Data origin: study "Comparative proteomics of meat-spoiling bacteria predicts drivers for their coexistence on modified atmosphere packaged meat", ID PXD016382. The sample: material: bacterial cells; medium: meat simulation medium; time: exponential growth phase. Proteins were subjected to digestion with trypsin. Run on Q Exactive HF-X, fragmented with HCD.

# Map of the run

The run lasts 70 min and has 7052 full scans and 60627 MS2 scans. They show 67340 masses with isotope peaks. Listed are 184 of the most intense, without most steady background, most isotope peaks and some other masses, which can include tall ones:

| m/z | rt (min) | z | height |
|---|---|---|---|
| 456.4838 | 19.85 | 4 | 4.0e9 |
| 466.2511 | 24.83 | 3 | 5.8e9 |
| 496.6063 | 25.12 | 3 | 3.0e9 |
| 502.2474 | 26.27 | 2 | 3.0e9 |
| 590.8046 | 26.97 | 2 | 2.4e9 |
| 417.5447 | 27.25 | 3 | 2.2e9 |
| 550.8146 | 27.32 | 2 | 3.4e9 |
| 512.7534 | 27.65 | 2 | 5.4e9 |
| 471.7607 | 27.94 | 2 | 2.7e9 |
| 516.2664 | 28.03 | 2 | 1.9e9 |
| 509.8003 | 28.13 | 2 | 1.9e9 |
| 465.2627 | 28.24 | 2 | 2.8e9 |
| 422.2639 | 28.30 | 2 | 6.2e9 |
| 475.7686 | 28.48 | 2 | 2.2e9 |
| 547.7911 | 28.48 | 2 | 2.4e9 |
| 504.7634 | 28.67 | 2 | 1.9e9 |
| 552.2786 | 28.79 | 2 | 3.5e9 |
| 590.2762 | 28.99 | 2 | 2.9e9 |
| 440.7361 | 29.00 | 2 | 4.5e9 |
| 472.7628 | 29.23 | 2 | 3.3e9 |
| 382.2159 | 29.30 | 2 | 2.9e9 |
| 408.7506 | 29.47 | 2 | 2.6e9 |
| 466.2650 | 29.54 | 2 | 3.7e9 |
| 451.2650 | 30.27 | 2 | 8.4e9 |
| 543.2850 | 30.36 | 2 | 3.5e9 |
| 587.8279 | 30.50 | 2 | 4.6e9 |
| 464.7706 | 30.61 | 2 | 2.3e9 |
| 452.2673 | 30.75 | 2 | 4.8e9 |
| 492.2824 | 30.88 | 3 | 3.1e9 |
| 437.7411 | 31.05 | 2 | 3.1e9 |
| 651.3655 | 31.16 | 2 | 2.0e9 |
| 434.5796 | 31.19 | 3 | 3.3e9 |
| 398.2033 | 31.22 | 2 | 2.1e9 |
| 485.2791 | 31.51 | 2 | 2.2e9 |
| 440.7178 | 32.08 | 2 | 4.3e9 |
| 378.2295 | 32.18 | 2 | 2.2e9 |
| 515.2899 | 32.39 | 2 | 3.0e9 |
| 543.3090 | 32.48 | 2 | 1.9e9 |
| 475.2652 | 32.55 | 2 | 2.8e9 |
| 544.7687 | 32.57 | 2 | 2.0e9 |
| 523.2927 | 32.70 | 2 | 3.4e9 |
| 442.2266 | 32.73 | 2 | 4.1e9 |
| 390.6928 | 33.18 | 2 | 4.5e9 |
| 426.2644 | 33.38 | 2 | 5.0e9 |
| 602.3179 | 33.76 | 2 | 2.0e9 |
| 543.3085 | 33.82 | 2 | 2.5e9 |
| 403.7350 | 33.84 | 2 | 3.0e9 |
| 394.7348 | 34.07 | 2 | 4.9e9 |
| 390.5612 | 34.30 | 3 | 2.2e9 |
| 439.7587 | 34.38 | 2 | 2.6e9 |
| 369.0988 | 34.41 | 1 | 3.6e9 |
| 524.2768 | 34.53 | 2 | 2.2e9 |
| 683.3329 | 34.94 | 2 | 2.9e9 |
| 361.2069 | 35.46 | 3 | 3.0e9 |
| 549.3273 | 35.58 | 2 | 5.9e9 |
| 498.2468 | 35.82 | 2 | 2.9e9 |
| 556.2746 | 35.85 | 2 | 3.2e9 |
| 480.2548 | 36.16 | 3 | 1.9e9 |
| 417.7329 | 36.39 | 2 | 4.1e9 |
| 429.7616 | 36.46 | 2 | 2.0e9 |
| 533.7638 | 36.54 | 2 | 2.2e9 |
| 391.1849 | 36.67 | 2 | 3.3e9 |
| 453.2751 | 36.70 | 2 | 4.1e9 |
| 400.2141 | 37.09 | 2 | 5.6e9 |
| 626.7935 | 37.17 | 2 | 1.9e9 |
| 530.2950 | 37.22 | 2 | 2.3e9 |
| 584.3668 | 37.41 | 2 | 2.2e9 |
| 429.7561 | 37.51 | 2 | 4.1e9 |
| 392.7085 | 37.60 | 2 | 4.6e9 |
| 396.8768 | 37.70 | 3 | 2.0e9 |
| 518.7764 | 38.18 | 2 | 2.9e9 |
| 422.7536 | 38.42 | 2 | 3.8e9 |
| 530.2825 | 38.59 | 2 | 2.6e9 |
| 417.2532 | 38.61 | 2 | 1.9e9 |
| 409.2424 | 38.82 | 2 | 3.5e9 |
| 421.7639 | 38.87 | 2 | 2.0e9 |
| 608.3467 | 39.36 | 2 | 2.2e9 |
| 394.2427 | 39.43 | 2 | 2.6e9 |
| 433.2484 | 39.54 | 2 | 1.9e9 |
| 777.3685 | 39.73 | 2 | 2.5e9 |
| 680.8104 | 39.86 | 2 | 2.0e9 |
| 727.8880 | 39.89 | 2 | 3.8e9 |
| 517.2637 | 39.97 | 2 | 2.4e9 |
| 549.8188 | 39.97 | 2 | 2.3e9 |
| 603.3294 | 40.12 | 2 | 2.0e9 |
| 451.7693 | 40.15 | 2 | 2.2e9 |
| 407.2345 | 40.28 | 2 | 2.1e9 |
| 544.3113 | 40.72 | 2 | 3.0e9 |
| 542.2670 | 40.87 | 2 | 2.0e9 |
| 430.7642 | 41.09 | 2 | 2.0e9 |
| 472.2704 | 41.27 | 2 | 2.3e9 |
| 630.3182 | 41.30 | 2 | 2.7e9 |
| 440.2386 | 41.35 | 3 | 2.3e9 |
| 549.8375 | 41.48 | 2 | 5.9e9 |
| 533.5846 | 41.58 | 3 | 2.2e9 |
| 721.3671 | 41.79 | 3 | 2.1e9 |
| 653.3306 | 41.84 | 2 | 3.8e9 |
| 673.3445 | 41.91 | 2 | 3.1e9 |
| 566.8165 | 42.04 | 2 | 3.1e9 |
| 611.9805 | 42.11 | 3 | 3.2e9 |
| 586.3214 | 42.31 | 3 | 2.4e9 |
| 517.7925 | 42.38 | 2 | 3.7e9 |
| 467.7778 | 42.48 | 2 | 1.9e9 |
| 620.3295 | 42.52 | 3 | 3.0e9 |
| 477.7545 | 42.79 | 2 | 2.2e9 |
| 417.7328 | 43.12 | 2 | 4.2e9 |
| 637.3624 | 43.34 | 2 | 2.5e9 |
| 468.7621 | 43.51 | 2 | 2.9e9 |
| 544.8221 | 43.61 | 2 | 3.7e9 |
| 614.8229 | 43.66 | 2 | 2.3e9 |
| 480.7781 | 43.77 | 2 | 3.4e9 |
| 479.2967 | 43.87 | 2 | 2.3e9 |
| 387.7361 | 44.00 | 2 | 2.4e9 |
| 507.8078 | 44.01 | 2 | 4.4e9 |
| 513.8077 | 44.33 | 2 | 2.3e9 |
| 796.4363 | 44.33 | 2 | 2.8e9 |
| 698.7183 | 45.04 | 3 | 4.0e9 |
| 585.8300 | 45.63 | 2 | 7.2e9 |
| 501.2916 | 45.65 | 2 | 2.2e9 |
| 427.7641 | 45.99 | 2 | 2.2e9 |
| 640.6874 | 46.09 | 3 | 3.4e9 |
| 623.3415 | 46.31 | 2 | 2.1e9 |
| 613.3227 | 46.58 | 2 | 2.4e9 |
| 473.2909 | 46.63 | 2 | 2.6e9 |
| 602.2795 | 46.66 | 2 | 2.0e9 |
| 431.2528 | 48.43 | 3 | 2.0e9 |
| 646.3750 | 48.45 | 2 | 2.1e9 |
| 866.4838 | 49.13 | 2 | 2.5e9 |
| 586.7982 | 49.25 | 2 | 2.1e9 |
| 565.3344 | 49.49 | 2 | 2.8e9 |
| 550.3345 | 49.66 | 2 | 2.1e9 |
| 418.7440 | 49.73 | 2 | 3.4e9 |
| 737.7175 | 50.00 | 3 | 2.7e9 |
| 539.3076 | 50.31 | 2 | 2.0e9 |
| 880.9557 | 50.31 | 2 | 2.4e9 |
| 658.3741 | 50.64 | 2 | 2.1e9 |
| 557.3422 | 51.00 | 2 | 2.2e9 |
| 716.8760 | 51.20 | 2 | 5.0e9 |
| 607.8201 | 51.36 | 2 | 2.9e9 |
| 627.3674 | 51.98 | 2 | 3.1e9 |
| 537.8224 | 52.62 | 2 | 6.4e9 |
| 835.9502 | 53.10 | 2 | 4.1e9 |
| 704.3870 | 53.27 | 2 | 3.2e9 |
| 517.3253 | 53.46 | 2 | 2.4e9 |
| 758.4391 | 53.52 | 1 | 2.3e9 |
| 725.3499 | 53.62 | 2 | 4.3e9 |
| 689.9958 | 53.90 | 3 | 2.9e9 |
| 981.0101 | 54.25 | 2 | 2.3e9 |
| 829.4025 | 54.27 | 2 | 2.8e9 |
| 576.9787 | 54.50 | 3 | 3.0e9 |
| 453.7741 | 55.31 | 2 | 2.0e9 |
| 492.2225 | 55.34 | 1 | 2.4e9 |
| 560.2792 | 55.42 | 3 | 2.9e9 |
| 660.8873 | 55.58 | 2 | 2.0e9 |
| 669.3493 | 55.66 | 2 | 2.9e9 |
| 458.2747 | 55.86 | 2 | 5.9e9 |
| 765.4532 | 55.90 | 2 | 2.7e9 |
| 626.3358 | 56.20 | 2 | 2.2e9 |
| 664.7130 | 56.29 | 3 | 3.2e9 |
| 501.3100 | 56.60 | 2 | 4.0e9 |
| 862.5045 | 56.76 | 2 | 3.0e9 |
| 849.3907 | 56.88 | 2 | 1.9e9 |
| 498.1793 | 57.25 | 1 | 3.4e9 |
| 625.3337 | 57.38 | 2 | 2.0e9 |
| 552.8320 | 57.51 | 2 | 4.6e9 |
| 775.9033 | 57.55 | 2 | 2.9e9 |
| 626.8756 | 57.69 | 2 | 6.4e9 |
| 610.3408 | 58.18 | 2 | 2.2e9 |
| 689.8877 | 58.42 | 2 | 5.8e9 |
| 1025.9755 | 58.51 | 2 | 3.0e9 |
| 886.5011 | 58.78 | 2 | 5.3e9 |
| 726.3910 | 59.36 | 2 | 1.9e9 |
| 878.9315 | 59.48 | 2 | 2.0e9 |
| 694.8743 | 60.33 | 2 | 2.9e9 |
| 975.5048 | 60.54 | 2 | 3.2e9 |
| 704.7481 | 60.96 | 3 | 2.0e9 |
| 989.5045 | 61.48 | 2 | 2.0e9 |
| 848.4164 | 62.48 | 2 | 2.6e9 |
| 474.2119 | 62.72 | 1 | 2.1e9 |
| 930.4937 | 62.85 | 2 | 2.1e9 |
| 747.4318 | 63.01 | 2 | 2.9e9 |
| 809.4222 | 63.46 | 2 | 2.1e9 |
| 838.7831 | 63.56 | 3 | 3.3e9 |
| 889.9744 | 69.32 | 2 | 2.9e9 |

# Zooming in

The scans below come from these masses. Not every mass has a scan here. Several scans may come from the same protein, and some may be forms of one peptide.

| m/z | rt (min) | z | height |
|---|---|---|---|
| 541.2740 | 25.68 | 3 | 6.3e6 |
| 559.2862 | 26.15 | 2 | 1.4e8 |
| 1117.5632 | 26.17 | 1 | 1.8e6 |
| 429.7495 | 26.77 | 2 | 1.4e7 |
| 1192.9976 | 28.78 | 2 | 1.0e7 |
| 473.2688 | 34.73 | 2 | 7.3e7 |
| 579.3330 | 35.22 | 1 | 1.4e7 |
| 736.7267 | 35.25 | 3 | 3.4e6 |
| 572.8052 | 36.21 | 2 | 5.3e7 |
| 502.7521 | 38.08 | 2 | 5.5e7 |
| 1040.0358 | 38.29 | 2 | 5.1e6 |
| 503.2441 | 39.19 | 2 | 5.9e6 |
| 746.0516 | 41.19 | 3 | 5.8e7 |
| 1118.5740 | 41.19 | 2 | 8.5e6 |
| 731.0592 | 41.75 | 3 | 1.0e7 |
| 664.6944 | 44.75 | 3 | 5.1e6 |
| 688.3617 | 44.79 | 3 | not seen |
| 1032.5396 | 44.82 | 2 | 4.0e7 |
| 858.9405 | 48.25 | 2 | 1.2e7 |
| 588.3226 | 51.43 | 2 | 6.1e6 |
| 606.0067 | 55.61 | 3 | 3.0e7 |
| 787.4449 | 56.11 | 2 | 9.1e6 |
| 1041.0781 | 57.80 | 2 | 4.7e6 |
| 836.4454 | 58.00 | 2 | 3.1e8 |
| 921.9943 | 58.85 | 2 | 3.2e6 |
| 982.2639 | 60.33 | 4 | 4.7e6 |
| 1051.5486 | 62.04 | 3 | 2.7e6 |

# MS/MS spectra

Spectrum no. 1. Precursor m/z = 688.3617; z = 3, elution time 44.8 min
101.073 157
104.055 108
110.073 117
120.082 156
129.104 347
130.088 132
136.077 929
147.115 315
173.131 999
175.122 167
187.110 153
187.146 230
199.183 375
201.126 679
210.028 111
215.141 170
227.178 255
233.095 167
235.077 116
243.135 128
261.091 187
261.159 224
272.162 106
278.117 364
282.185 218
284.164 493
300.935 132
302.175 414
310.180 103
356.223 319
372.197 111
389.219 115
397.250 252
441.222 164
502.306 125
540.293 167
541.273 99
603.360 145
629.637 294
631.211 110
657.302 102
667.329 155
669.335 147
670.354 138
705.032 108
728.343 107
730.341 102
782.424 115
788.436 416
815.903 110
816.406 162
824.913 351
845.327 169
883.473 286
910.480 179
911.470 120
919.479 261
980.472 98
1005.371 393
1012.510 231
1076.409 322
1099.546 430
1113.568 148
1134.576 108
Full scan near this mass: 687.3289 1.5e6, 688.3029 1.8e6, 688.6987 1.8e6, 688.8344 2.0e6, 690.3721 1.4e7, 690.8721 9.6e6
Peak labels: 173.13 -> a2 | 201.13 -> b2 | 284.16 -> b3-H2O | 788.44 -> y7 | 302.18 -> b3 | 824.91 -> y16++ | 129.10 -> y1-H2O | 147.12 -> y1 | 919.48 -> y8 | 397.25 -> b4-H2O | 261.16 -> y2 | 816.41 -> y16-NH3++ | 101.07 -> Q immonium | 130.09 -> y1-NH3 | 502.31 -> y4 | 389.22 -> y3 | 815.90 -> y16-H2O++ | 104.06 -> M immonium | 1134.58 -> y10
Rank 1: TVTIPTGSTASQMGQTLQNK
Estimated confidence: 99%
Other candidates: n/a
Protein: Endolytic transglycosylase MltG (KII88_02315, A0AB35FY68)
Probably mixed in: YNSETLEVMYK/2 at m/z 688.84, with 278.12 -> b2 | 310.18 -> y2 | 441.22 -> y3 | 540.29 -> y4 | 669.34 -> y5 | 782.42 -> y6 | 883.47 -> y7 | 1012.51 -> y8 | 1099.55 -> y9

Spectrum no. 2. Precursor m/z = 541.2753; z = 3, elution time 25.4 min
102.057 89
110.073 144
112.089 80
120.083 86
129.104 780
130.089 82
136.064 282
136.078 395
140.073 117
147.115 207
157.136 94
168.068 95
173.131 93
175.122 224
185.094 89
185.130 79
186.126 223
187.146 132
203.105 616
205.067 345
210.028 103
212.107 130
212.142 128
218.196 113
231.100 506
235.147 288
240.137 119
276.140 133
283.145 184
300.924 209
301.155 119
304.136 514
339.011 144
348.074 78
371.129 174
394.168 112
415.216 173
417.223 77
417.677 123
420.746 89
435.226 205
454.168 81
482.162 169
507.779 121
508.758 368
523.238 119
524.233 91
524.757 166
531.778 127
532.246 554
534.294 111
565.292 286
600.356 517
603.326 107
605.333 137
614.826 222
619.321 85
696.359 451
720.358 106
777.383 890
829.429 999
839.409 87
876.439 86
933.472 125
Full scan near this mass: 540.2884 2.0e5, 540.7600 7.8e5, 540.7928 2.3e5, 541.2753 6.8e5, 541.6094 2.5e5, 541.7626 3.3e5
Peak labels: 829.43 -> y7 | 203.11 -> a2 | 231.10 -> b2 | 696.36 -> y12++ | 136.08 -> Y immonium | 565.29 -> y10++ | 175.12 -> y1 | 614.83 -> y11++ | 415.22 -> y7++ | 507.78 -> y9++ | 301.16 -> internal DGK | 394.17 -> b3 | 603.33 -> y5 | 102.06 -> E immonium | 112.09 -> R-NH3 immonium
Rank 1: TEYVDGKPETQQAR
Estimated confidence: 99%
Other candidates: n/a
Protein: Endolytic transglycosylase MltG (KII88_02315, A0AB35FY68)

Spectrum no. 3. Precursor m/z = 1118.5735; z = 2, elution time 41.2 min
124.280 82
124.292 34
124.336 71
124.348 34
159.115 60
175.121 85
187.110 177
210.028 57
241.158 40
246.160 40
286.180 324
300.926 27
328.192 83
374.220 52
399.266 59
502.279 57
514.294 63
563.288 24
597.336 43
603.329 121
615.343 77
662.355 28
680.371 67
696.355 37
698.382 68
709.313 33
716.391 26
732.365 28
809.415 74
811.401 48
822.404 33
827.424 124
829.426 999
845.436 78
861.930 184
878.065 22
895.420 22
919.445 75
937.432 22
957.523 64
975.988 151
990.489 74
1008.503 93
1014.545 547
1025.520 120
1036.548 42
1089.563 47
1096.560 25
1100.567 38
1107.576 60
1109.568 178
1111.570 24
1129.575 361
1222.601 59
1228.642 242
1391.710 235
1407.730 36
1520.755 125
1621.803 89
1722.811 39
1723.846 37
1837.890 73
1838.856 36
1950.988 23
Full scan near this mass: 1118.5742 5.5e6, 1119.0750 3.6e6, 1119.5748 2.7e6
Compared with scan 2, the neutral mass is about 614.33 Da heavier. The peaks in common include scan 2's y1, y5, y7 and y12++. Shifted by that mass: that scan's b2 to 845.44 (b8 here), b3 to 1008.50 (b9 here).
Peak labels: 829.43 -> y7 | 1014.55 -> y9 | 1129.58 -> y10 | 286.18 -> b3 | 1228.64 -> y11 | 1391.71 -> y12 | 861.93 -> y15++ | 1109.57 -> prec-H2O++ | 187.11 -> b2 | 975.99 -> y17++ | 1520.76 -> y13 | 827.42 -> b8-H2O | 603.33 -> y5 | 1025.52 -> y18++ | 1008.50 -> b9 | 1621.80 -> y14 | 175.12 -> y1 | 328.19 -> internal VLD | 845.44 -> b8 | 615.34 -> b6 | 919.45 -> y16++ | 990.49 -> b9-H2O | 1837.89 -> y16 | 698.38 -> b7-H2O | 957.52 -> y8 | 514.29 -> b5 | 159.12 -> a2 | 1107.58 -> b10 | 399.27 -> b4 | 1222.60 -> b11 | 502.28 -> y4 | 374.22 -> y3 | 811.40 -> y14++ | 1089.56 -> b10-H2O | 597.34 -> b6-H2O | 246.16 -> y2 | 696.36 -> y12++ | 1407.73 -> b13 | 716.39 -> b7 | 1111.57 -> y10-H2O
Rank 1: SVVLDTTEYVDGKPETQQAR
Estimated confidence: 99%
Other candidates: n/a
Protein: Endolytic transglycosylase MltG (KII88_02315, A0AB35FY68)

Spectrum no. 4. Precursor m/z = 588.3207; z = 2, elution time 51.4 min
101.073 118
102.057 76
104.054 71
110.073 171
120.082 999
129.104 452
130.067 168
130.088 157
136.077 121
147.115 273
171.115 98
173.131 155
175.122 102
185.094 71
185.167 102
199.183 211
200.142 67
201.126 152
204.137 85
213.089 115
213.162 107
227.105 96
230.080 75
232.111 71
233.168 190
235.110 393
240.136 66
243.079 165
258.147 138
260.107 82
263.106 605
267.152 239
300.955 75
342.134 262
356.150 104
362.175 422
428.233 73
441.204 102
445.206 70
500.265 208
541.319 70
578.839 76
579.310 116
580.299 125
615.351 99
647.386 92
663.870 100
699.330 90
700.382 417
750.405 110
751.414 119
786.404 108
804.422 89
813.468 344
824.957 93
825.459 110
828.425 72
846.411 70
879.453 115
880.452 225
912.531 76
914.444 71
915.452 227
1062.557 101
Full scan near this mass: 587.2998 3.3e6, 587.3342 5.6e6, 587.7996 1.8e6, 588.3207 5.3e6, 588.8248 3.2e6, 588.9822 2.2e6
Peak labels: 120.08 -> F immonium | 263.11 -> b2 | 362.18 -> b3 | 700.38 -> y6 | 235.11 -> a2 | 813.47 -> y7 | 500.27 -> y4 | 579.31 -> prec-NH3++ | 175.12 -> y1 | 912.53 -> y8
Rank 1: DFVLLSPNNR as its M+1 isotope
Estimated confidence: 98%
Other candidates: n/a
Protein: 23S rRNA (Uracil(1939)-C(5))-methyltransferase RlmD (rlmD, A0AB35FXE6)

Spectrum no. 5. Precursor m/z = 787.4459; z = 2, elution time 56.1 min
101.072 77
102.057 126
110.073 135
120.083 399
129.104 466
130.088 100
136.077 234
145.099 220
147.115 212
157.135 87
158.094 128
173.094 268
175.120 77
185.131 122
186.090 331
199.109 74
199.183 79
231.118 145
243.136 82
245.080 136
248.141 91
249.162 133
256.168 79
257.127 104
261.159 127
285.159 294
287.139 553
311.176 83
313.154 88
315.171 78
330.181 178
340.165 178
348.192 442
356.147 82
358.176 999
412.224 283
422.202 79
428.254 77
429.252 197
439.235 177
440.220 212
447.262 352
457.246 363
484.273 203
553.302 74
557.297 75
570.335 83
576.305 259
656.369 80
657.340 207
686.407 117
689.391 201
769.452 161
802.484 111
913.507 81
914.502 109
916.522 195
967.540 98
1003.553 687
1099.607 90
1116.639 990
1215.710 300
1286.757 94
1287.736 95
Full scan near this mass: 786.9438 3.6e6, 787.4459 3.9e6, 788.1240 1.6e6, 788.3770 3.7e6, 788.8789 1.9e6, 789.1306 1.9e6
Peak labels: 358.18 -> b4 | 1116.64 -> y10 | 1003.55 -> y9 | 287.14 -> b3 | 129.10 -> y1-H2O | 348.19 -> y3 | 457.25 -> b5 | 447.26 -> y4 | 186.09 -> internal AN | 1215.71 -> y11 | 285.16 -> internal NAV | 173.09 -> b2 | 576.31 -> y5 | 145.10 -> a2 | 440.22 -> b5-NH3 | 147.12 -> y1 | 689.39 -> y6 | 429.25 -> y4-H2O | 916.52 -> y8 | 340.17 -> b4-H2O | 330.18 -> y3-H2O | 439.24 -> b5-H2O | 158.09 -> internal AN-CO | 261.16 -> y2 | 102.06 -> E immonium | 802.48 -> y7 | 257.13 -> internal ANA | 130.09 -> y1-NH3 | 1286.76 -> y12 | 1099.61 -> y10-NH3 | 570.34 -> b6 | 243.14 -> internal LE | 315.17 -> internal ISN | 428.25 -> internal ISNL | 553.30 -> b6-NH3
Rank 1: TANAVISNLLEVSNK as its M+1 isotope
Estimated confidence: 99%
Other candidates: n/a
Protein: Endolytic transglycosylase MltG (KII88_02315, A0AB35FY68)

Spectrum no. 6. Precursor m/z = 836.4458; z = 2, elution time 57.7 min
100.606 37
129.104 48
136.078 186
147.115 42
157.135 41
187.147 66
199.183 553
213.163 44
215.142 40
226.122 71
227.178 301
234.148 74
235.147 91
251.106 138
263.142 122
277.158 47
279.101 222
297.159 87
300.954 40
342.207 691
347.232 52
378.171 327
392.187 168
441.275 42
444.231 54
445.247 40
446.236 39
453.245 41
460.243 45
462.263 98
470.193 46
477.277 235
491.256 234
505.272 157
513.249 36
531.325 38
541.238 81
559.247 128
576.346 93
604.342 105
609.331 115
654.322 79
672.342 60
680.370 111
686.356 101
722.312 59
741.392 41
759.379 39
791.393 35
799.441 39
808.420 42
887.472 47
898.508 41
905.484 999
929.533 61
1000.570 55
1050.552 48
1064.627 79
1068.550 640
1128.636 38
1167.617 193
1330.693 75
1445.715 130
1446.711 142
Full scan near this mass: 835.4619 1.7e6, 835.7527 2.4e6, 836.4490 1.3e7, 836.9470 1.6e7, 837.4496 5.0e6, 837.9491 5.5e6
Peak labels: 905.48 -> y8 | 342.21 -> b3 | 1068.55 -> y9 | 199.18 -> a2 | 378.17 -> internal DYV | 227.18 -> b2 | 477.28 -> a4 | 491.26 -> internal LDYV | 279.10 -> internal DY | 1167.62 -> y10 | 136.08 -> Y immonium | 392.19 -> internal LDY | 505.27 -> b4 | 1446.71 -> y12 13C | 251.11 -> internal DY-CO | 1445.72 -> y12 | 263.14 -> internal YV | 609.33 -> y5 | 680.37 -> y6 | 604.34 -> b5 | 462.26 -> y4 | 576.35 -> a5 | 235.15 -> internal YV-CO | 297.16 -> internal PQA | 541.24 -> internal DYVY | 1330.69 -> y11 | 234.15 -> y2 | 226.12 -> internal PQ | 672.34 -> internal PQAFDL | 444.23 -> internal PQAF | 347.23 -> y3 | 129.10 -> y1-H2O | 887.47 -> y8-H2O | 147.12 -> y1 | 453.25 -> y8++
Rank 1: LLDYVYPQAFDLSK
Estimated confidence: 99%
Other candidates: n/a
Protein: Endolytic transglycosylase MltG (KII88_02315, A0AB35FY68)

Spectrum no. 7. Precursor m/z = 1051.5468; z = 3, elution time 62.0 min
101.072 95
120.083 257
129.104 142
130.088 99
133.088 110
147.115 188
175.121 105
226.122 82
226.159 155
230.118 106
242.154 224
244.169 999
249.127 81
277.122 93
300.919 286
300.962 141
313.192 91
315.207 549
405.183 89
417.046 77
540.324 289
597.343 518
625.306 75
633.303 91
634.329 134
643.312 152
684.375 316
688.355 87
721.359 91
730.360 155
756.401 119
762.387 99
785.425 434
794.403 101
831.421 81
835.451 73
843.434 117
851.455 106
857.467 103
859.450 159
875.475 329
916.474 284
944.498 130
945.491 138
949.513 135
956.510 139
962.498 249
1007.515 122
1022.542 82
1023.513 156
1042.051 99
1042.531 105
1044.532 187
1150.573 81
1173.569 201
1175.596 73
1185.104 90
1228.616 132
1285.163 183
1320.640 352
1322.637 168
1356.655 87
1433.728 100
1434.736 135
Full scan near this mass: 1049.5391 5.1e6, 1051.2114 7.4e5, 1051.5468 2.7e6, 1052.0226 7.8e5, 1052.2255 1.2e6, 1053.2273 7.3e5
Peak labels: 244.17 -> y2 | 315.21 -> y3 | 597.34 -> y7 | 785.43 -> y9 | 1320.64 -> y13 | 875.48 -> b8 | 684.38 -> y8 | 540.32 -> y6 | 916.47 -> y10 | 120.08 -> F immonium | 962.50 -> b9 | 242.15 -> b2 | 1173.57 -> y12 | 147.12 -> y1 | 1044.53 -> y11 | 226.16 -> y2-H2O | 643.31 -> internal PSQTTQ | 129.10 -> y1-H2O | 1434.74 -> y14 13C | 634.33 -> b6 | 944.50 -> b9-H2O | 230.12 -> internal QT | 1042.53 -> b10-NH3 | 857.47 -> b8-H2O | 1433.73 -> y14 | 130.09 -> y1-NH3 | 762.39 -> b7 | 101.07 -> Q immonium | 277.12 -> internal FE | 313.19 -> b3 | 405.18 -> internal FEQ | 226.12 -> internal PGA | 249.13 -> internal FE-CO
Rank 1: LQAGTYQLSPSQTTQLIFEQMTSGPGAAPK as its M+2 isotope
Estimated confidence: 99%
Other candidates: n/a
Protein: Endolytic transglycosylase MltG (KII88_02315, A0AB35FY68)

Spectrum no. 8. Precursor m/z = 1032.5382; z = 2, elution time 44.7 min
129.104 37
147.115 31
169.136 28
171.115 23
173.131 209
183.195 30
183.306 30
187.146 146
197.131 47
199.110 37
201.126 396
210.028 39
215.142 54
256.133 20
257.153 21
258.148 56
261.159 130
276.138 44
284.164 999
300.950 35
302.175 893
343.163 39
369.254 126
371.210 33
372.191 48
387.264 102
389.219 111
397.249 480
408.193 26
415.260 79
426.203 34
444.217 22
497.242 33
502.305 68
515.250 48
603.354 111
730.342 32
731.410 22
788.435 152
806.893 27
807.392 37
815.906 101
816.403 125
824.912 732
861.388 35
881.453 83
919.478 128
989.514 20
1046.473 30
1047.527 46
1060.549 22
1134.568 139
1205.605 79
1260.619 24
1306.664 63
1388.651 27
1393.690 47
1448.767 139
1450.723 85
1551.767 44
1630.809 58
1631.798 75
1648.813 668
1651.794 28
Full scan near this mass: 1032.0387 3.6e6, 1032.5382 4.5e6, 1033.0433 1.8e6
Peak labels: 284.16 -> b3-H2O | 302.18 -> b3 | 824.91 -> y16++ | 1648.81 -> y16 | 397.25 -> b4-H2O | 201.13 -> b2 | 173.13 -> a2 | 788.44 -> y7 | 187.15 -> internal TI-CO | 1134.57 -> y10 | 261.16 -> y2 | 919.48 -> y8 | 816.40 -> y16-NH3++ | 389.22 -> y3 | 603.35 -> y5 | 387.26 -> a4 | 815.91 -> y16-H2O++ | 1450.72 -> y14 | 881.45 -> y17++ | 415.26 -> b4 | 1205.61 -> y11 | 1631.80 -> y16-NH3 | 502.31 -> y4 | 1306.66 -> y12 | 1630.81 -> y16-H2O | 215.14 -> internal TI | 515.25 -> internal PTGSTA | 372.19 -> y3-NH3 | 1393.69 -> y13 | 197.13 -> internal TI-H2O | 1551.77 -> y15 | 343.16 -> internal PTGS | 199.11 -> internal PT | 129.10 -> y1-H2O | 371.21 -> y3-H2O | 147.12 -> y1 | 171.12 -> internal PT-CO | 731.41 -> y6 | 444.22 -> internal PTGST | 256.13 -> internal PTG
Rank 1: TVTIPTGSTASQMGQTLQNK as its M+1 isotope
Estimated confidence: 99%
Other candidates: n/a
Protein: Endolytic transglycosylase MltG (KII88_02315, A0AB35FY68)

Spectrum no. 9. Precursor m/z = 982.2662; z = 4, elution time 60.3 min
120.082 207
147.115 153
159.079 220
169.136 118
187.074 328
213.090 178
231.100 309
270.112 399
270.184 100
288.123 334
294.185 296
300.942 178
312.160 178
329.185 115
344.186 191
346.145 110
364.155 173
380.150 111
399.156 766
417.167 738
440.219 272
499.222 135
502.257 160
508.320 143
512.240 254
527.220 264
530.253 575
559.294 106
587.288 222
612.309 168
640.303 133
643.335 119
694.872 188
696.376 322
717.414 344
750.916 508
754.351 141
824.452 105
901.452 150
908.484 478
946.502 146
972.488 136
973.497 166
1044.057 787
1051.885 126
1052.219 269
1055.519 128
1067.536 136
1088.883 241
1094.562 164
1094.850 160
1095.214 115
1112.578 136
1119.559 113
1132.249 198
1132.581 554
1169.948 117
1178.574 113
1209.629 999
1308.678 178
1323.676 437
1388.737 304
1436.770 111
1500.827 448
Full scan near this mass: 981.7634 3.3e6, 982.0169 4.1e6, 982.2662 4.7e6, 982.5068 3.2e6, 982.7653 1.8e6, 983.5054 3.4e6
Peak labels: 1044.06 -> y18++ | 399.16 -> b4-H2O | 417.17 -> b4 | 530.25 -> b5 | 750.92 -> y13++ | 1500.83 -> y13 | 270.11 -> b3-H2O | 288.12 -> b3 | 187.07 -> b2 | 696.38 -> y18+++ | 231.10 -> internal TE | 294.19 -> y2 | 440.22 -> internal PVDQ | 512.24 -> b5-H2O | 587.29 -> internal PVDQF | 159.08 -> a2 | 120.08 -> F immonium | 344.19 -> internal TEI | 213.09 -> internal TE-H2O | 312.16 -> internal PVD | 502.26 -> a5 | 147.12 -> y1 | 508.32 -> y4 | 643.34 -> b6 | 824.45 -> y14++
Rank 1: DATEIIQNGYHIDGPIVPVDQFPQTSHIESITIFK as its M+3 isotope
Estimated confidence: 55%
Other candidates: DATEIIQN(deam)GYHIDGPIVPVDQFPQTSHIESITIFK as its M+2 isotope, 35%
Either deamidation, or the instrument picked a heavier isotope.
Protein: 23S rRNA (Uracil(1939)-C(5))-methyltransferase RlmD (rlmD, A0AB35FXE6)

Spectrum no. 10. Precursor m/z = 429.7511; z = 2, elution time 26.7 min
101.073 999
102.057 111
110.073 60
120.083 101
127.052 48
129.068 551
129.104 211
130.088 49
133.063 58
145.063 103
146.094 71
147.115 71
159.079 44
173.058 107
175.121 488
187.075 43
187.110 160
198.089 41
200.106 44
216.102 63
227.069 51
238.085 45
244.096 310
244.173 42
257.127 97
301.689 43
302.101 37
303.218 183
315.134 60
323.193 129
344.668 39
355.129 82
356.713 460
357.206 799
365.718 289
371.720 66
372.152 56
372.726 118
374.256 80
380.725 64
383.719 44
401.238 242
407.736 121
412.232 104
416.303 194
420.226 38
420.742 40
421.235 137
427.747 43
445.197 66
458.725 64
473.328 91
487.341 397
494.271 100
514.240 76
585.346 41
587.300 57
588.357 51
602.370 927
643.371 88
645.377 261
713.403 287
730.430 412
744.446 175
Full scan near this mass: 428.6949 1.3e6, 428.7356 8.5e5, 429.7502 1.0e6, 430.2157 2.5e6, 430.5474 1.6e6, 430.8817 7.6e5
Peak labels: 101.07 -> a1 | 602.37 -> y5 | 357.21 -> y6-NH3++ | 356.71 -> y6-H2O++ | 730.43 -> y6 | 487.34 -> y4 | 244.10 -> internal QD | 365.72 -> y6++ | 713.40 -> y6-NH3 | 129.10 -> y1-H2O | 416.30 -> y3 | 421.24 -> prec-NH3++ | 257.13 -> b2 | 355.13 -> b3-NH3 | 147.12 -> y1 | 216.10 -> internal QD-CO | 315.13 -> internal QDA | 372.15 -> b3 | 130.09 -> y1-NH3 | 159.08 -> internal DA-CO | 187.08 -> internal DA | 301.69 -> y5++ | 244.17 -> y4++ | 585.35 -> y5-NH3 | 420.74 -> prec-H2O++
Rank 1: QQDARLK
Estimated confidence: 85%
Other candidates: n/a
Protein: Uncharacterized protein (C122C_0836, A0A9Q3SYT9)
Probably mixed in: NGENQVGDVAKR/3 at m/z 429.56, with 175.12 -> y1 | 303.22 -> y2 | 374.26 -> y3 | 473.33 -> y4 | 588.36 -> y5 | 645.38 -> y6 | 744.45 -> y7

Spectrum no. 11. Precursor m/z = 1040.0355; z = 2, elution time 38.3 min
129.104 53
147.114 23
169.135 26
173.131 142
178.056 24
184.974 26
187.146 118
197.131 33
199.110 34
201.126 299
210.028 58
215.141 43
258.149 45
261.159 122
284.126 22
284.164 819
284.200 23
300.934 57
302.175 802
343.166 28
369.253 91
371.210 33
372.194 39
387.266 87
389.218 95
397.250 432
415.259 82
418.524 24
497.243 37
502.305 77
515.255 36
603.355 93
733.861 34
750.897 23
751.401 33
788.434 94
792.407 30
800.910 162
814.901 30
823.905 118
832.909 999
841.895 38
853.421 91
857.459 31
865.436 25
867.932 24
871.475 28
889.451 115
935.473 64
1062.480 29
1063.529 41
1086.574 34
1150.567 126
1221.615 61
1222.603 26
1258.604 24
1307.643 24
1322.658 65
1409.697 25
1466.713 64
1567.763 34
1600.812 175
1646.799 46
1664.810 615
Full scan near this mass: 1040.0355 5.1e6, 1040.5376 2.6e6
Relative to scan 1, this peptide measures about 15.99 Da heavier. The peaks in common include scan 1's b2, b3, y1, y2, y3, y4 and y7. Moved by the same mass, divided by the ion's charge: scan 1's y8 to 935.47, y10 to 1150.57, y16++ to 832.91.
Peak labels: 832.91 -> y16++ | 284.16 -> b3-H2O | 302.18 -> b3 | 1664.81 -> y16 | 397.25 -> b4-H2O | 201.13 -> b2 | 1600.81 -> y16-CH4SO | 800.91 -> y16-CH4SO++ | 173.13 -> a2 | 1150.57 -> y10 | 261.16 -> y2 | 187.15 -> internal TI-CO | 823.91 -> y16-H2O++ | 889.45 -> y17++ | 389.22 -> y3 | 788.43 -> y7 | 603.36 -> y5 | 387.27 -> a4 | 415.26 -> b4 | 502.31 -> y4 | 1322.66 -> y12 | 935.47 -> y8 | 1466.71 -> y14 | 1221.62 -> y11 | 129.10 -> y1-H2O | 1646.80 -> y16-H2O | 215.14 -> internal TI | 1063.53 -> y9 | 372.19 -> y3-NH3 | 515.26 -> internal PTGSTA | 1567.76 -> y15 | 733.86 -> y14++ | 199.11 -> internal PT | 1086.57 -> y10-CH4SO | 371.21 -> y3-H2O | 197.13 -> internal TI-H2O | 343.17 -> internal PTGS | 871.48 -> y8-CH4SO | 1409.70 -> y13 | 147.11 -> y1
Rank 1: TVTIPTGSTASQM(ox)GQTLQNK
Estimated confidence: 99%
Other candidates: n/a
Protein: Endolytic transglycosylase MltG (KII88_02315, A0AB35FY68)

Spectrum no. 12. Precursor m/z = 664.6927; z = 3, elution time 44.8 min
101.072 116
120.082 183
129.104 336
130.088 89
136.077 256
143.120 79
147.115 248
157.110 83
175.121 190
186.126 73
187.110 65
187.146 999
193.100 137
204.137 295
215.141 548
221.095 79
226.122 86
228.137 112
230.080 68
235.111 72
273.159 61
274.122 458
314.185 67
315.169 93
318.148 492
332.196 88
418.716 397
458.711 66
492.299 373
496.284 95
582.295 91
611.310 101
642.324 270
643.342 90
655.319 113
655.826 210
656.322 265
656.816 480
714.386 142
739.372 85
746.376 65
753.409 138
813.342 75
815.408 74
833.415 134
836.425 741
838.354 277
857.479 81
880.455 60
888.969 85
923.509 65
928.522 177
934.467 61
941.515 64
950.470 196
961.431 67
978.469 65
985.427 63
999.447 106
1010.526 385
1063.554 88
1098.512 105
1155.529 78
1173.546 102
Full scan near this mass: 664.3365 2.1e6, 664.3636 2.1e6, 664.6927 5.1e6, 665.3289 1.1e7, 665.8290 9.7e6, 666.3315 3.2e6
Peak labels: 187.15 -> a2 | 836.43 -> y7 | 215.14 -> b2 | 418.72 -> y7++ | 129.10 -> y1-H2O | 147.12 -> y1 | 950.47 -> y8 | 120.08 -> F immonium | 928.52 -> b9 | 101.07 -> Q immonium | 611.31 -> y5 | 496.28 -> y4 | 130.09 -> y1-NH3 | 1063.55 -> y9 | 888.97 -> y16++ | 739.37 -> y6 | 857.48 -> b8 | 314.19 -> internal KNA | 880.46 -> y16-NH3++
Rank 1: TLLTDKNAALNPQDTTFK as its M+1 isotope
Estimated confidence: 99%
Other candidates: n/a
Protein: Endolytic transglycosylase MltG (KII88_02315, A0AB35FY68)

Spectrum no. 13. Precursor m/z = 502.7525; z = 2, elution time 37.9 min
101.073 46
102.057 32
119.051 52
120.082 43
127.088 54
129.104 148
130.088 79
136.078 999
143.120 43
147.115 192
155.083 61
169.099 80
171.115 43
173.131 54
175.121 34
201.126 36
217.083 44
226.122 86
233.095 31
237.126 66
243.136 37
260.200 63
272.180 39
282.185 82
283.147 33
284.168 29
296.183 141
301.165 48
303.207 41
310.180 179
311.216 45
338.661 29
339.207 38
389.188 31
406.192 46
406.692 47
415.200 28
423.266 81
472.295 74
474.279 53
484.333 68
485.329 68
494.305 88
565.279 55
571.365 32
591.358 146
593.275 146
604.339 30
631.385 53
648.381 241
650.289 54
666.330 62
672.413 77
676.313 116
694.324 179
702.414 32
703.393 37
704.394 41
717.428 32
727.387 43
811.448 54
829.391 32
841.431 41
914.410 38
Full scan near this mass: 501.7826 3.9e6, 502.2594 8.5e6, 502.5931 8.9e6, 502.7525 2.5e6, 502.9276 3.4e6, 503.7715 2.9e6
Peak labels: 136.08 -> Y immonium | 147.12 -> y1 | 130.09 -> y1-NH3 | 120.08 -> F immonium | 727.39 -> y6 | 303.21 -> y3 | 841.43 -> y7
Rank 1: YNNFYGVK
Estimated confidence: 95%
Other candidates: n/a
Protein: Endolytic transglycosylase MltG (KII88_02315, A0AB35FY68)

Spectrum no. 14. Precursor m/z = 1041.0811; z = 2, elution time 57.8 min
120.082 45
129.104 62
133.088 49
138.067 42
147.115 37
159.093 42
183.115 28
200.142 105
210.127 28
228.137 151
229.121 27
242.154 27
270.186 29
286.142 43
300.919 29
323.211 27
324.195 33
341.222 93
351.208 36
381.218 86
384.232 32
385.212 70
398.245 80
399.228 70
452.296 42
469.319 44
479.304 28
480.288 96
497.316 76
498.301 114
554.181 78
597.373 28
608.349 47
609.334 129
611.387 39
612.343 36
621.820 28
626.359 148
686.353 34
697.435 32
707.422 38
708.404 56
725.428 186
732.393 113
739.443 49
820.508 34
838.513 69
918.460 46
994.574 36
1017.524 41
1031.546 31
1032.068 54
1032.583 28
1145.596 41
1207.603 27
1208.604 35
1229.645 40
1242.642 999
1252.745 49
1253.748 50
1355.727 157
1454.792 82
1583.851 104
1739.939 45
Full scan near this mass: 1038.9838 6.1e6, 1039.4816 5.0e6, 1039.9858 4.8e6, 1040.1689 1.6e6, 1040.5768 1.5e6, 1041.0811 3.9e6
Peak labels: 1242.64 -> y12 | 725.43 -> b7 | 1355.73 -> y13 | 228.14 -> b2 | 626.36 -> b6 | 609.33 -> b6-NH3 | 732.39 -> y6 | 200.14 -> a2 | 1583.85 -> y15 | 480.29 -> b5-NH3 | 341.22 -> b3 | 381.22 -> b4-NH3 | 1454.79 -> y14 | 398.25 -> b4 | 497.32 -> b5 | 385.21 -> internal GVEV | 399.23 -> internal IGVE | 838.51 -> b8 | 708.40 -> b7-NH3 | 1032.07 -> prec-NH3++ | 608.35 -> b6-H2O | 918.46 -> y8 | 1739.94 -> y17 | 469.32 -> a5 | 286.14 -> internal GVE | 1145.60 -> y11 | 1017.52 -> y9 | 707.42 -> b7-H2O | 820.51 -> b8-H2O | 324.20 -> b3-NH3 | 697.44 -> a7 | 270.19 -> internal VIG | 210.13 -> b2-H2O | 621.82 -> y12++ | 479.30 -> b5-H2O | 323.21 -> b3-H2O | 229.12 -> internal VE | 242.15 -> internal QI
Rank 1: QVIGVEVIPGAVADAQINMR as its M+1 isotope
Estimated confidence: 99%
Other candidates: n/a
Protein: 23S rRNA (Uracil(1939)-C(5))-methyltransferase RlmD (rlmD, A0AB35FXE6)

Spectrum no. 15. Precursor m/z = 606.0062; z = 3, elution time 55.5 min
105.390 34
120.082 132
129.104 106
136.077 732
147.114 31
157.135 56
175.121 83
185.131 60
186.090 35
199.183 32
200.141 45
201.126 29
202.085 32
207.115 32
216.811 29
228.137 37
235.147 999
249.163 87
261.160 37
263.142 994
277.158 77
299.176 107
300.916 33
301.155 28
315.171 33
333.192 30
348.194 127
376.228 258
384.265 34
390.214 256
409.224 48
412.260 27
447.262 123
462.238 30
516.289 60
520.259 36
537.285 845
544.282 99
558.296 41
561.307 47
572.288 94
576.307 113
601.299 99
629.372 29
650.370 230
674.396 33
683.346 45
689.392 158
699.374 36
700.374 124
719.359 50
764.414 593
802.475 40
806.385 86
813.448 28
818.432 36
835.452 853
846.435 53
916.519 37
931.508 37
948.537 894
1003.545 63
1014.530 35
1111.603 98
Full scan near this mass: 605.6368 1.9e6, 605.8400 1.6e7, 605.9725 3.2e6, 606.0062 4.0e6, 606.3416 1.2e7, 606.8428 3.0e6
Peak labels: 835.45 -> b16++ | 689.39 -> y6 | 348.19 -> y3 | 700.37 -> b7 | 447.26 -> y4 | 576.31 -> y5 | 129.10 -> y1-H2O | 601.30 -> b6 | 1003.55 -> y9 | 683.35 -> b7-NH3 | 558.30 -> y5-H2O | 802.48 -> y7 | 261.16 -> y2 | 916.52 -> y8 | 1014.53 -> b10 | 315.17 -> internal ISN | 147.11 -> y1 | 813.45 -> b8 | 301.16 -> b6++
Rank 1: DKTANAVISNLLEVSNK
Estimated confidence: 99%
Other candidates: n/a
Protein: Endolytic transglycosylase MltG (KII88_02315, A0AB35FY68)
Probably mixed in: VYLANIFGSAR/2 at m/z 605.84, with 175.12 -> y1 | 263.14 -> b2 | 333.19 -> y3 | 376.23 -> b3 | 390.21 -> y4 | 537.29 -> y5 | 561.31 -> b5 | 650.37 -> y6 | 674.40 -> b6 | 764.41 -> y7 | 948.54 -> y9 | 1111.60 -> y10

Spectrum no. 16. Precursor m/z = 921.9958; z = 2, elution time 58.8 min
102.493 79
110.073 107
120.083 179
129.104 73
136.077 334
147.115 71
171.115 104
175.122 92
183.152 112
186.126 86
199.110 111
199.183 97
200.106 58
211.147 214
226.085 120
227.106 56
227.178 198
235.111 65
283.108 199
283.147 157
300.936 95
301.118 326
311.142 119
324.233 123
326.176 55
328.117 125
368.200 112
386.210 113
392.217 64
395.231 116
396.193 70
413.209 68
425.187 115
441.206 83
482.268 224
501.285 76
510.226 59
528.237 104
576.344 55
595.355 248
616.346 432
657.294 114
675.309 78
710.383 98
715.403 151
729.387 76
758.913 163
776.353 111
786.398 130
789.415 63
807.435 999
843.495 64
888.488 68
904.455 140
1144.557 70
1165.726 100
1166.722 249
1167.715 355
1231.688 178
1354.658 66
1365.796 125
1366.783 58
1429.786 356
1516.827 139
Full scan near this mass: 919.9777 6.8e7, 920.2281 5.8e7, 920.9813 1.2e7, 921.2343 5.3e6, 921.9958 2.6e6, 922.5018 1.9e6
Peak labels: 616.35 -> y12++ | 1429.79 -> y14 | 301.12 -> b3 | 283.11 -> b3-H2O | 1231.69 -> y12 | 715.40 -> y14++ | 1365.80 -> y14-CH4SO | 226.09 -> b2-H2O | 186.13 -> y2-H2O | 129.10 -> y1-H2O | 147.12 -> y1 | 396.19 -> b4-H2O | 392.22 -> y4 | 576.34 -> y6
Rank 1: ENGLPTPNIM(ox)ALLATSGK
Estimated confidence: 90%
Other candidates: n/a
Protein: Endolytic transglycosylase MltG (KII88_02315, A0AB35FY68)

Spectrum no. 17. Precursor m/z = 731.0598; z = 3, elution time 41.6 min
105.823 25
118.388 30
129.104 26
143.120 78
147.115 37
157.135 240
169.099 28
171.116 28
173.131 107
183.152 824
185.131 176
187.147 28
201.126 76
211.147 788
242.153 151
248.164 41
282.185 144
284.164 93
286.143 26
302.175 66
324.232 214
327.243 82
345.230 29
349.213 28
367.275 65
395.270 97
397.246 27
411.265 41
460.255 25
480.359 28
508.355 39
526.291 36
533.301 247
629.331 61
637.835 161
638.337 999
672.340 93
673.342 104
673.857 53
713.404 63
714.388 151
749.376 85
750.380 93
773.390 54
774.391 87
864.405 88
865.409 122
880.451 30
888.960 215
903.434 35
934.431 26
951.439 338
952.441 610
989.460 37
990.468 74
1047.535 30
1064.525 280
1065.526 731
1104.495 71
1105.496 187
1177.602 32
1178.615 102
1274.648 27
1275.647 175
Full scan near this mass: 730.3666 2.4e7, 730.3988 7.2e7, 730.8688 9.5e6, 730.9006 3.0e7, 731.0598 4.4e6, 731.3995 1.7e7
Relative to scan 1, this peptide measures about 128.09 Da heavier. Shared peaks include that scan's b2, b3 and y1. Shifted by that mass, divided by the ion's charge: scan 1's y16++ to 888.96 (y17++ here).
Peak labels: 888.96 -> y17++ | 1275.65 -> b13 | 173.13 -> a2 | 284.16 -> b3-H2O | 201.13 -> b2 | 302.18 -> b3 | 147.12 -> y1 | 880.45 -> y17-NH3++ | 397.25 -> b4-H2O | 129.10 -> y1-H2O
Rank 1: TVTIPTGSTASQMGQTLQNKK
Estimated confidence: 55%
Other candidates: n/a
Protein: Endolytic transglycosylase MltG (KII88_02315, A0AB35FY68), if the peptide is right
Probably mixed in: ALGIDSETPDDVAR/2 at m/z 729.87, with 185.13 -> b2 | 242.15 -> b3 | 345.23 -> y3 | 460.26 -> y4 | 672.34 -> y6 | 773.39 -> y7 | 989.46 -> y9 | 1104.50 -> y10

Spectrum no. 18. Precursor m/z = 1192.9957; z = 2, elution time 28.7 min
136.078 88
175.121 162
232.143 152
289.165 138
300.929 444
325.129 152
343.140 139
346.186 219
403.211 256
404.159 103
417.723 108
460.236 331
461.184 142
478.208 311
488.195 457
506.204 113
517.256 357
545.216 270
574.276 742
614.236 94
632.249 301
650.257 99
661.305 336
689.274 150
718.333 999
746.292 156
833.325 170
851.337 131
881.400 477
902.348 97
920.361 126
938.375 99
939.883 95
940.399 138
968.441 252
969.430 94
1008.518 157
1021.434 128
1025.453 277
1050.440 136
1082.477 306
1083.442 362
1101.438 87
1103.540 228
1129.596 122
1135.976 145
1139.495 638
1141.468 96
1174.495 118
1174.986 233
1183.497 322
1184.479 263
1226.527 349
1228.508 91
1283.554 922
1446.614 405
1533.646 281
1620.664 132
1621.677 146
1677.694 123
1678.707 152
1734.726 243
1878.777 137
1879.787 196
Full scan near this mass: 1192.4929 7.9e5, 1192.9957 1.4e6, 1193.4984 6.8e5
Peak labels: none made
Rank 1: unidentified

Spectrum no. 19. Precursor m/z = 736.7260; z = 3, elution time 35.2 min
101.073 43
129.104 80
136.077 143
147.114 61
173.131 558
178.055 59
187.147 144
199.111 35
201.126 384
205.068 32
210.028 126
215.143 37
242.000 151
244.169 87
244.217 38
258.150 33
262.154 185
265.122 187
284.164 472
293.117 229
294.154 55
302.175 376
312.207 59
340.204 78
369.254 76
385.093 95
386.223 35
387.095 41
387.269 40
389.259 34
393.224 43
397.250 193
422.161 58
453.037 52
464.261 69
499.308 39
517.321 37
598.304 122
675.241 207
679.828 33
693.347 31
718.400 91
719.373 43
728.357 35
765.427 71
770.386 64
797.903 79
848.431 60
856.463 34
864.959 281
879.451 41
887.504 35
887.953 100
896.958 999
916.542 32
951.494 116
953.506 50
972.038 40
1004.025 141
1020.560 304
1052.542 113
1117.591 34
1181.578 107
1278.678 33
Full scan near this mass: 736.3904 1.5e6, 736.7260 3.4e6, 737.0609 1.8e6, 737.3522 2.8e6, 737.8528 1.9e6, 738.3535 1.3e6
Peak labels: 896.96 -> y17++ | 173.13 -> a2 | 284.16 -> b3-H2O | 201.13 -> b2 | 302.18 -> b3 | 864.96 -> y17-CH4SO++ | 397.25 -> b4-H2O | 187.15 -> internal TI-CO | 1004.03 -> y19++ | 887.95 -> y17-H2O++ | 129.10 -> y1-H2O | 797.90 -> y15++ | 147.11 -> y1 | 848.43 -> y16++ | 953.51 -> y18++ | 101.07 -> Q immonium | 499.31 -> y4-H2O | 215.14 -> internal TI | 517.32 -> y4 | 199.11 -> internal PT | 389.26 -> y3 | 205.07 -> internal M(ox)G
Rank 1: TVTIPTGSTASQM(ox)GQTLQNKK as its M+1 isotope
Estimated confidence: 90%
Other candidates: n/a
Protein: Endolytic transglycosylase MltG (KII88_02315, A0AB35FY68)

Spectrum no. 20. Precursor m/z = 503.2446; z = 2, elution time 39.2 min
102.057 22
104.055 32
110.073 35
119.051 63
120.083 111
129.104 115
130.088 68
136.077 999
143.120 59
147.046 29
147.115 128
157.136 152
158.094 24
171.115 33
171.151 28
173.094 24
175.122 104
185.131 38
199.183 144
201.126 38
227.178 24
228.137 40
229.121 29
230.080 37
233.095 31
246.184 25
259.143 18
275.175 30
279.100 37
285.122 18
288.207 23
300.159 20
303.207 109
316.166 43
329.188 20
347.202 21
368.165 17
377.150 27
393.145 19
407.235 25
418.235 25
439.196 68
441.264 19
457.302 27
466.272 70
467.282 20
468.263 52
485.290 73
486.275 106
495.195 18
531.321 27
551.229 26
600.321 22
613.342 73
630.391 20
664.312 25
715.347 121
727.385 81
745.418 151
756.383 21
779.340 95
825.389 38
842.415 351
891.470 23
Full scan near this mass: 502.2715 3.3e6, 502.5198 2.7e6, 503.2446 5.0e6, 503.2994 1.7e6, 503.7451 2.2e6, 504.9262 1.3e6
Compared with scan 13, the neutral mass is about 0.98 Da heavier. Shared peaks include scan 13's y1, y3 and y6. Moved by the same mass: that scan's y7 to 842.42.
Peak labels: 136.08 -> Y immonium | 842.42 -> y7 | 147.12 -> y1 | 129.10 -> y1-H2O | 120.08 -> F immonium | 303.21 -> y3 | 727.39 -> y6 | 613.34 -> y5 | 466.27 -> y4 | 130.09 -> y1-NH3 | 825.39 -> y7-NH3 | 279.10 -> b2 | 230.08 -> internal N(deam)N | 377.15 -> internal N(deam)NF | 246.18 -> y2 | 393.15 -> b3 | 368.17 -> internal FYG
Rank 1: YN(deam)NFYGVK
Estimated confidence: 99%
Other candidates: n/a
Protein: Endolytic transglycosylase MltG (KII88_02315, A0AB35FY68)

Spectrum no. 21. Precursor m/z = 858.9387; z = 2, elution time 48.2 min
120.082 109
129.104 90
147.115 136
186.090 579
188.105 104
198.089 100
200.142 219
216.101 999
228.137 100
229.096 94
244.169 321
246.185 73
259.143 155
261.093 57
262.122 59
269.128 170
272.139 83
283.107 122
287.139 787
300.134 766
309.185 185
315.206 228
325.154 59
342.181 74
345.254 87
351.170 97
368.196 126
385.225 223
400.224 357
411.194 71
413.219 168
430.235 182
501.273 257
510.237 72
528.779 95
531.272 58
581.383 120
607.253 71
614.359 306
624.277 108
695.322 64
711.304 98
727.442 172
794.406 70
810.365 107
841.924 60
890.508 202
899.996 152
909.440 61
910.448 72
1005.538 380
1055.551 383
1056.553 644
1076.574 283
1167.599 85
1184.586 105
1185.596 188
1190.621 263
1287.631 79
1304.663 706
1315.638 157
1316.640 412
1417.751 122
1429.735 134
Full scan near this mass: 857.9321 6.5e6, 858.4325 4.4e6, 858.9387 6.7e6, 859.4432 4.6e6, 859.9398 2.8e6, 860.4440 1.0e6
Peak labels: 300.13 -> b3 | 1304.66 -> y12 | 186.09 -> b2 | 1005.54 -> y9 | 244.17 -> y2 | 614.36 -> y6 | 1076.57 -> y10 | 1190.62 -> y11 | 501.27 -> y5 | 315.21 -> y3 | 385.23 -> a4 | 200.14 -> internal NI-CO | 890.51 -> y8 | 430.24 -> y4 | 727.44 -> y7 | 413.22 -> b4 | 147.12 -> y1 | 283.11 -> b3-NH3 | 1417.75 -> y13 | 624.28 -> b6-NH3 | 228.14 -> internal NI | 229.10 -> internal NN | 129.10 -> y1-H2O | 272.14 -> a3 | 342.18 -> internal NNI | 510.24 -> b5-NH3 | 695.32 -> b7-NH3
Rank 1: ANNINNADYILADAPK
Estimated confidence: 99%
Other candidates: n/a
Protein: 23S rRNA (Uracil(1939)-C(5))-methyltransferase RlmD (rlmD, A0AB35FXE6)
Probably mixed in: NTAIMEPMMDHVVVK/2 at m/z 857.93, with 216.10 -> b2 | 246.19 -> y2 | 287.14 -> b3 | 345.25 -> y3 | 400.22 -> b4 | 581.38 -> y5 | 1055.55 -> y9 | 1315.64 -> y11

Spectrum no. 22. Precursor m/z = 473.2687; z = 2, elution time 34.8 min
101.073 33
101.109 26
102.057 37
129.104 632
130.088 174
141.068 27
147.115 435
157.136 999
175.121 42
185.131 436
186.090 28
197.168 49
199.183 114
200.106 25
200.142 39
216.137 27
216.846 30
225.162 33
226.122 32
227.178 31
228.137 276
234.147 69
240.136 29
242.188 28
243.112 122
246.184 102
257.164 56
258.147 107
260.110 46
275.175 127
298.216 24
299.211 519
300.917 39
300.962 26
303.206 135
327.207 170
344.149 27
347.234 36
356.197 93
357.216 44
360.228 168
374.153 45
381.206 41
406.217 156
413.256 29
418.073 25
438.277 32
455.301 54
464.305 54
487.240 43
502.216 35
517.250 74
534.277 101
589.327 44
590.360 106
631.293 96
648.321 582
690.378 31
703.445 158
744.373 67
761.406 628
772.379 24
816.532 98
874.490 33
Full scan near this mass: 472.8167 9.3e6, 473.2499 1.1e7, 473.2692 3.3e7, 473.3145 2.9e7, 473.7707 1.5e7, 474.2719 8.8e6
Peak labels: 157.14 -> a2 | 129.10 -> y1-H2O | 761.41 -> y6 | 648.32 -> y5 | 185.13 -> b2 | 147.12 -> y1 | 228.14 -> internal IN | 130.09 -> y1-NH3 | 406.22 -> y3 | 275.18 -> y2 | 243.11 -> internal NQ | 199.18 -> internal LI-CO | 258.15 -> y2-NH3 | 534.28 -> y4 | 631.29 -> y5-NH3 | 356.20 -> internal INQ | 517.25 -> y4-NH3 | 744.37 -> y6-NH3 | 257.16 -> y2-H2O | 260.11 -> internal QM | 374.15 -> internal NQM | 487.24 -> internal INQM | 381.21 -> y6++ | 200.14 -> internal IN-CO | 502.22 -> internal NQMQ | 101.07 -> Q immonium | 874.49 -> y7 | 227.18 -> internal LI | 101.11 -> K immonium | 298.22 -> b3
Rank 1: ALINQMQK
Estimated confidence: 99%
Other candidates: n/a
Protein: Endolytic transglycosylase MltG (KII88_02315, A0AB35FY68)

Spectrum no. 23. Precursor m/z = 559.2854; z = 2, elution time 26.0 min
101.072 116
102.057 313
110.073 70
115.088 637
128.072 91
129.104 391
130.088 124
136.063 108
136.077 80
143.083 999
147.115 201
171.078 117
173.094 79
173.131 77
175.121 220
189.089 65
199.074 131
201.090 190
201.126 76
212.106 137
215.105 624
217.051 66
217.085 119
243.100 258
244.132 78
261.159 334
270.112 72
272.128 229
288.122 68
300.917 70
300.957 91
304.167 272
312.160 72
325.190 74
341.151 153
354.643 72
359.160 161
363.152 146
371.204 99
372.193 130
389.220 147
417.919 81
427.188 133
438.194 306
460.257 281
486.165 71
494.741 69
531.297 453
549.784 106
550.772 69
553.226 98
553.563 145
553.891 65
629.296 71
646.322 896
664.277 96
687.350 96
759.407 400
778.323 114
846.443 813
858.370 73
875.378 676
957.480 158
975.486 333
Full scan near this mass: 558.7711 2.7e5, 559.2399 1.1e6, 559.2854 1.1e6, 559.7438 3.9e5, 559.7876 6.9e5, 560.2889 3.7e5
Peak labels: 143.08 -> b2 | 646.32 -> y6 | 846.44 -> y8 | 115.09 -> a2 | 531.30 -> y5 | 759.41 -> y7 | 129.10 -> y1-H2O | 261.16 -> y2 | 975.49 -> y9 | 102.06 -> E immonium | 460.26 -> y4 | 272.13 -> b3 | 147.12 -> y1 | 201.09 -> internal AE | 359.16 -> b4 | 957.48 -> y9-H2O | 341.15 -> b4-H2O | 389.22 -> y3 | 199.07 -> internal ES-H2O | 372.19 -> y3-NH3 | 130.09 -> y1-NH3 | 217.09 -> internal ES | 101.07 -> Q immonium | 371.20 -> y7-H2O++ | 173.09 -> internal AE-CO | 244.13 -> a3 | 173.13 -> internal SL-CO | 201.13 -> internal SL | 270.11 -> internal AES-H2O | 629.30 -> y6-NH3 | 550.77 -> prec-NH3++ | 288.12 -> internal AES | 189.09 -> internal ES-CO
Rank 1: AAESLDAAQNK
Estimated confidence: 99%
Other candidates: n/a
Protein: Endolytic transglycosylase MltG (KII88_02315, A0AB35FY68)

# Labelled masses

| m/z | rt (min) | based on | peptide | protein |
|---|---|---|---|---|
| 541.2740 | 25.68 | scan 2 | TEYVDGKPETQQAR | Endolytic transglycosylase MltG (A0AB35FY68) |
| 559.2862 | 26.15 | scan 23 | AAESLDAAQNK | Endolytic transglycosylase MltG (A0AB35FY68) |
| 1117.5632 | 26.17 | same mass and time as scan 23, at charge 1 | AAESLDAAQNK | Endolytic transglycosylase MltG (A0AB35FY68) |
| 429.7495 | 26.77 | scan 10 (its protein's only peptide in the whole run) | QQDARLK | Uncharacterized protein (A0A9Q3SYT9) (rests on one peptide) |
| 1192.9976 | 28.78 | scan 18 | no label | - |
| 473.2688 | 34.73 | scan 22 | ALINQMQK | Endolytic transglycosylase MltG (A0AB35FY68) |
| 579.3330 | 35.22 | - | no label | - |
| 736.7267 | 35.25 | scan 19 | TVTIPTGSTASQM(ox)GQTLQNKK as its M+1 isotope | Endolytic transglycosylase MltG (A0AB35FY68) |
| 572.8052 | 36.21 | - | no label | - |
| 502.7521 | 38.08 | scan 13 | YNNFYGVK | Endolytic transglycosylase MltG (A0AB35FY68) |
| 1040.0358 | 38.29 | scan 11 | TVTIPTGSTASQM(ox)GQTLQNK | Endolytic transglycosylase MltG (A0AB35FY68) |
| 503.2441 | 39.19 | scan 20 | YN(deam)NFYGVK | Endolytic transglycosylase MltG (A0AB35FY68) |
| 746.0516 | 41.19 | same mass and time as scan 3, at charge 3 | SVVLDTTEYVDGKPETQQAR | Endolytic transglycosylase MltG (A0AB35FY68) |
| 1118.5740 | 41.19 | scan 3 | SVVLDTTEYVDGKPETQQAR | Endolytic transglycosylase MltG (A0AB35FY68) |
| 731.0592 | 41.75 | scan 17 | TVTIPTGSTASQMGQTLQNKK (uncertain) | Endolytic transglycosylase MltG (A0AB35FY68), if the peptide is right |
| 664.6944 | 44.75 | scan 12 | TLLTDKNAALNPQDTTFK as its M+1 isotope | Endolytic transglycosylase MltG (A0AB35FY68) |
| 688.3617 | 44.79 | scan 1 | TVTIPTGSTASQMGQTLQNK | Endolytic transglycosylase MltG (A0AB35FY68) |
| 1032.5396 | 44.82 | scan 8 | TVTIPTGSTASQMGQTLQNK as its M+1 isotope | Endolytic transglycosylase MltG (A0AB35FY68) |
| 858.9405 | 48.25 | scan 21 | ANNINNADYILADAPK | rlmD |
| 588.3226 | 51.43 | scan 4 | DFVLLSPNNR as its M+1 isotope | rlmD |
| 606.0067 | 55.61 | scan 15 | DKTANAVISNLLEVSNK | Endolytic transglycosylase MltG (A0AB35FY68) |
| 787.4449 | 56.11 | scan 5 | TANAVISNLLEVSNK as its M+1 isotope | Endolytic transglycosylase MltG (A0AB35FY68) |
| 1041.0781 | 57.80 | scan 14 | QVIGVEVIPGAVADAQINMR as its M+1 isotope | rlmD |
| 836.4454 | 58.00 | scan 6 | LLDYVYPQAFDLSK | Endolytic transglycosylase MltG (A0AB35FY68) |
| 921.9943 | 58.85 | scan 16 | ENGLPTPNIM(ox)ALLATSGK | Endolytic transglycosylase MltG (A0AB35FY68) |
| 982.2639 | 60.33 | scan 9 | DATEIIQNGYHIDGPIVPVDQFPQTSHIESITIFK as its M+3 isotope (uncertain) | rlmD |
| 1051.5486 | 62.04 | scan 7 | LQAGTYQLSPSQTTQLIFEQMTSGPGAAPK as its M+2 isotope | Endolytic transglycosylase MltG (A0AB35FY68) |

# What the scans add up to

- Scans 1, 2, 3, 5, 6, 7, 8, 11, 12, 13, 15, 16, 19, 20, 22 and 23: 13 peptides of Endolytic transglycosylase MltG (KII88_02315, A0AB35FY68). These scans cover residues 14-24, 59-97, 117-146, 187-194, 213-243, 254-271, 321-328 and 337-356 of its 430 residues. Scan 17 may belong here too.
- Scans 4, 9, 14 and 21: 4 peptides of 23S rRNA (Uracil(1939)-C(5))-methyltransferase RlmD (rlmD, A0AB35FXE6). These scans cover residues 253-262, 333-368 and 421-455 of its 458 residues.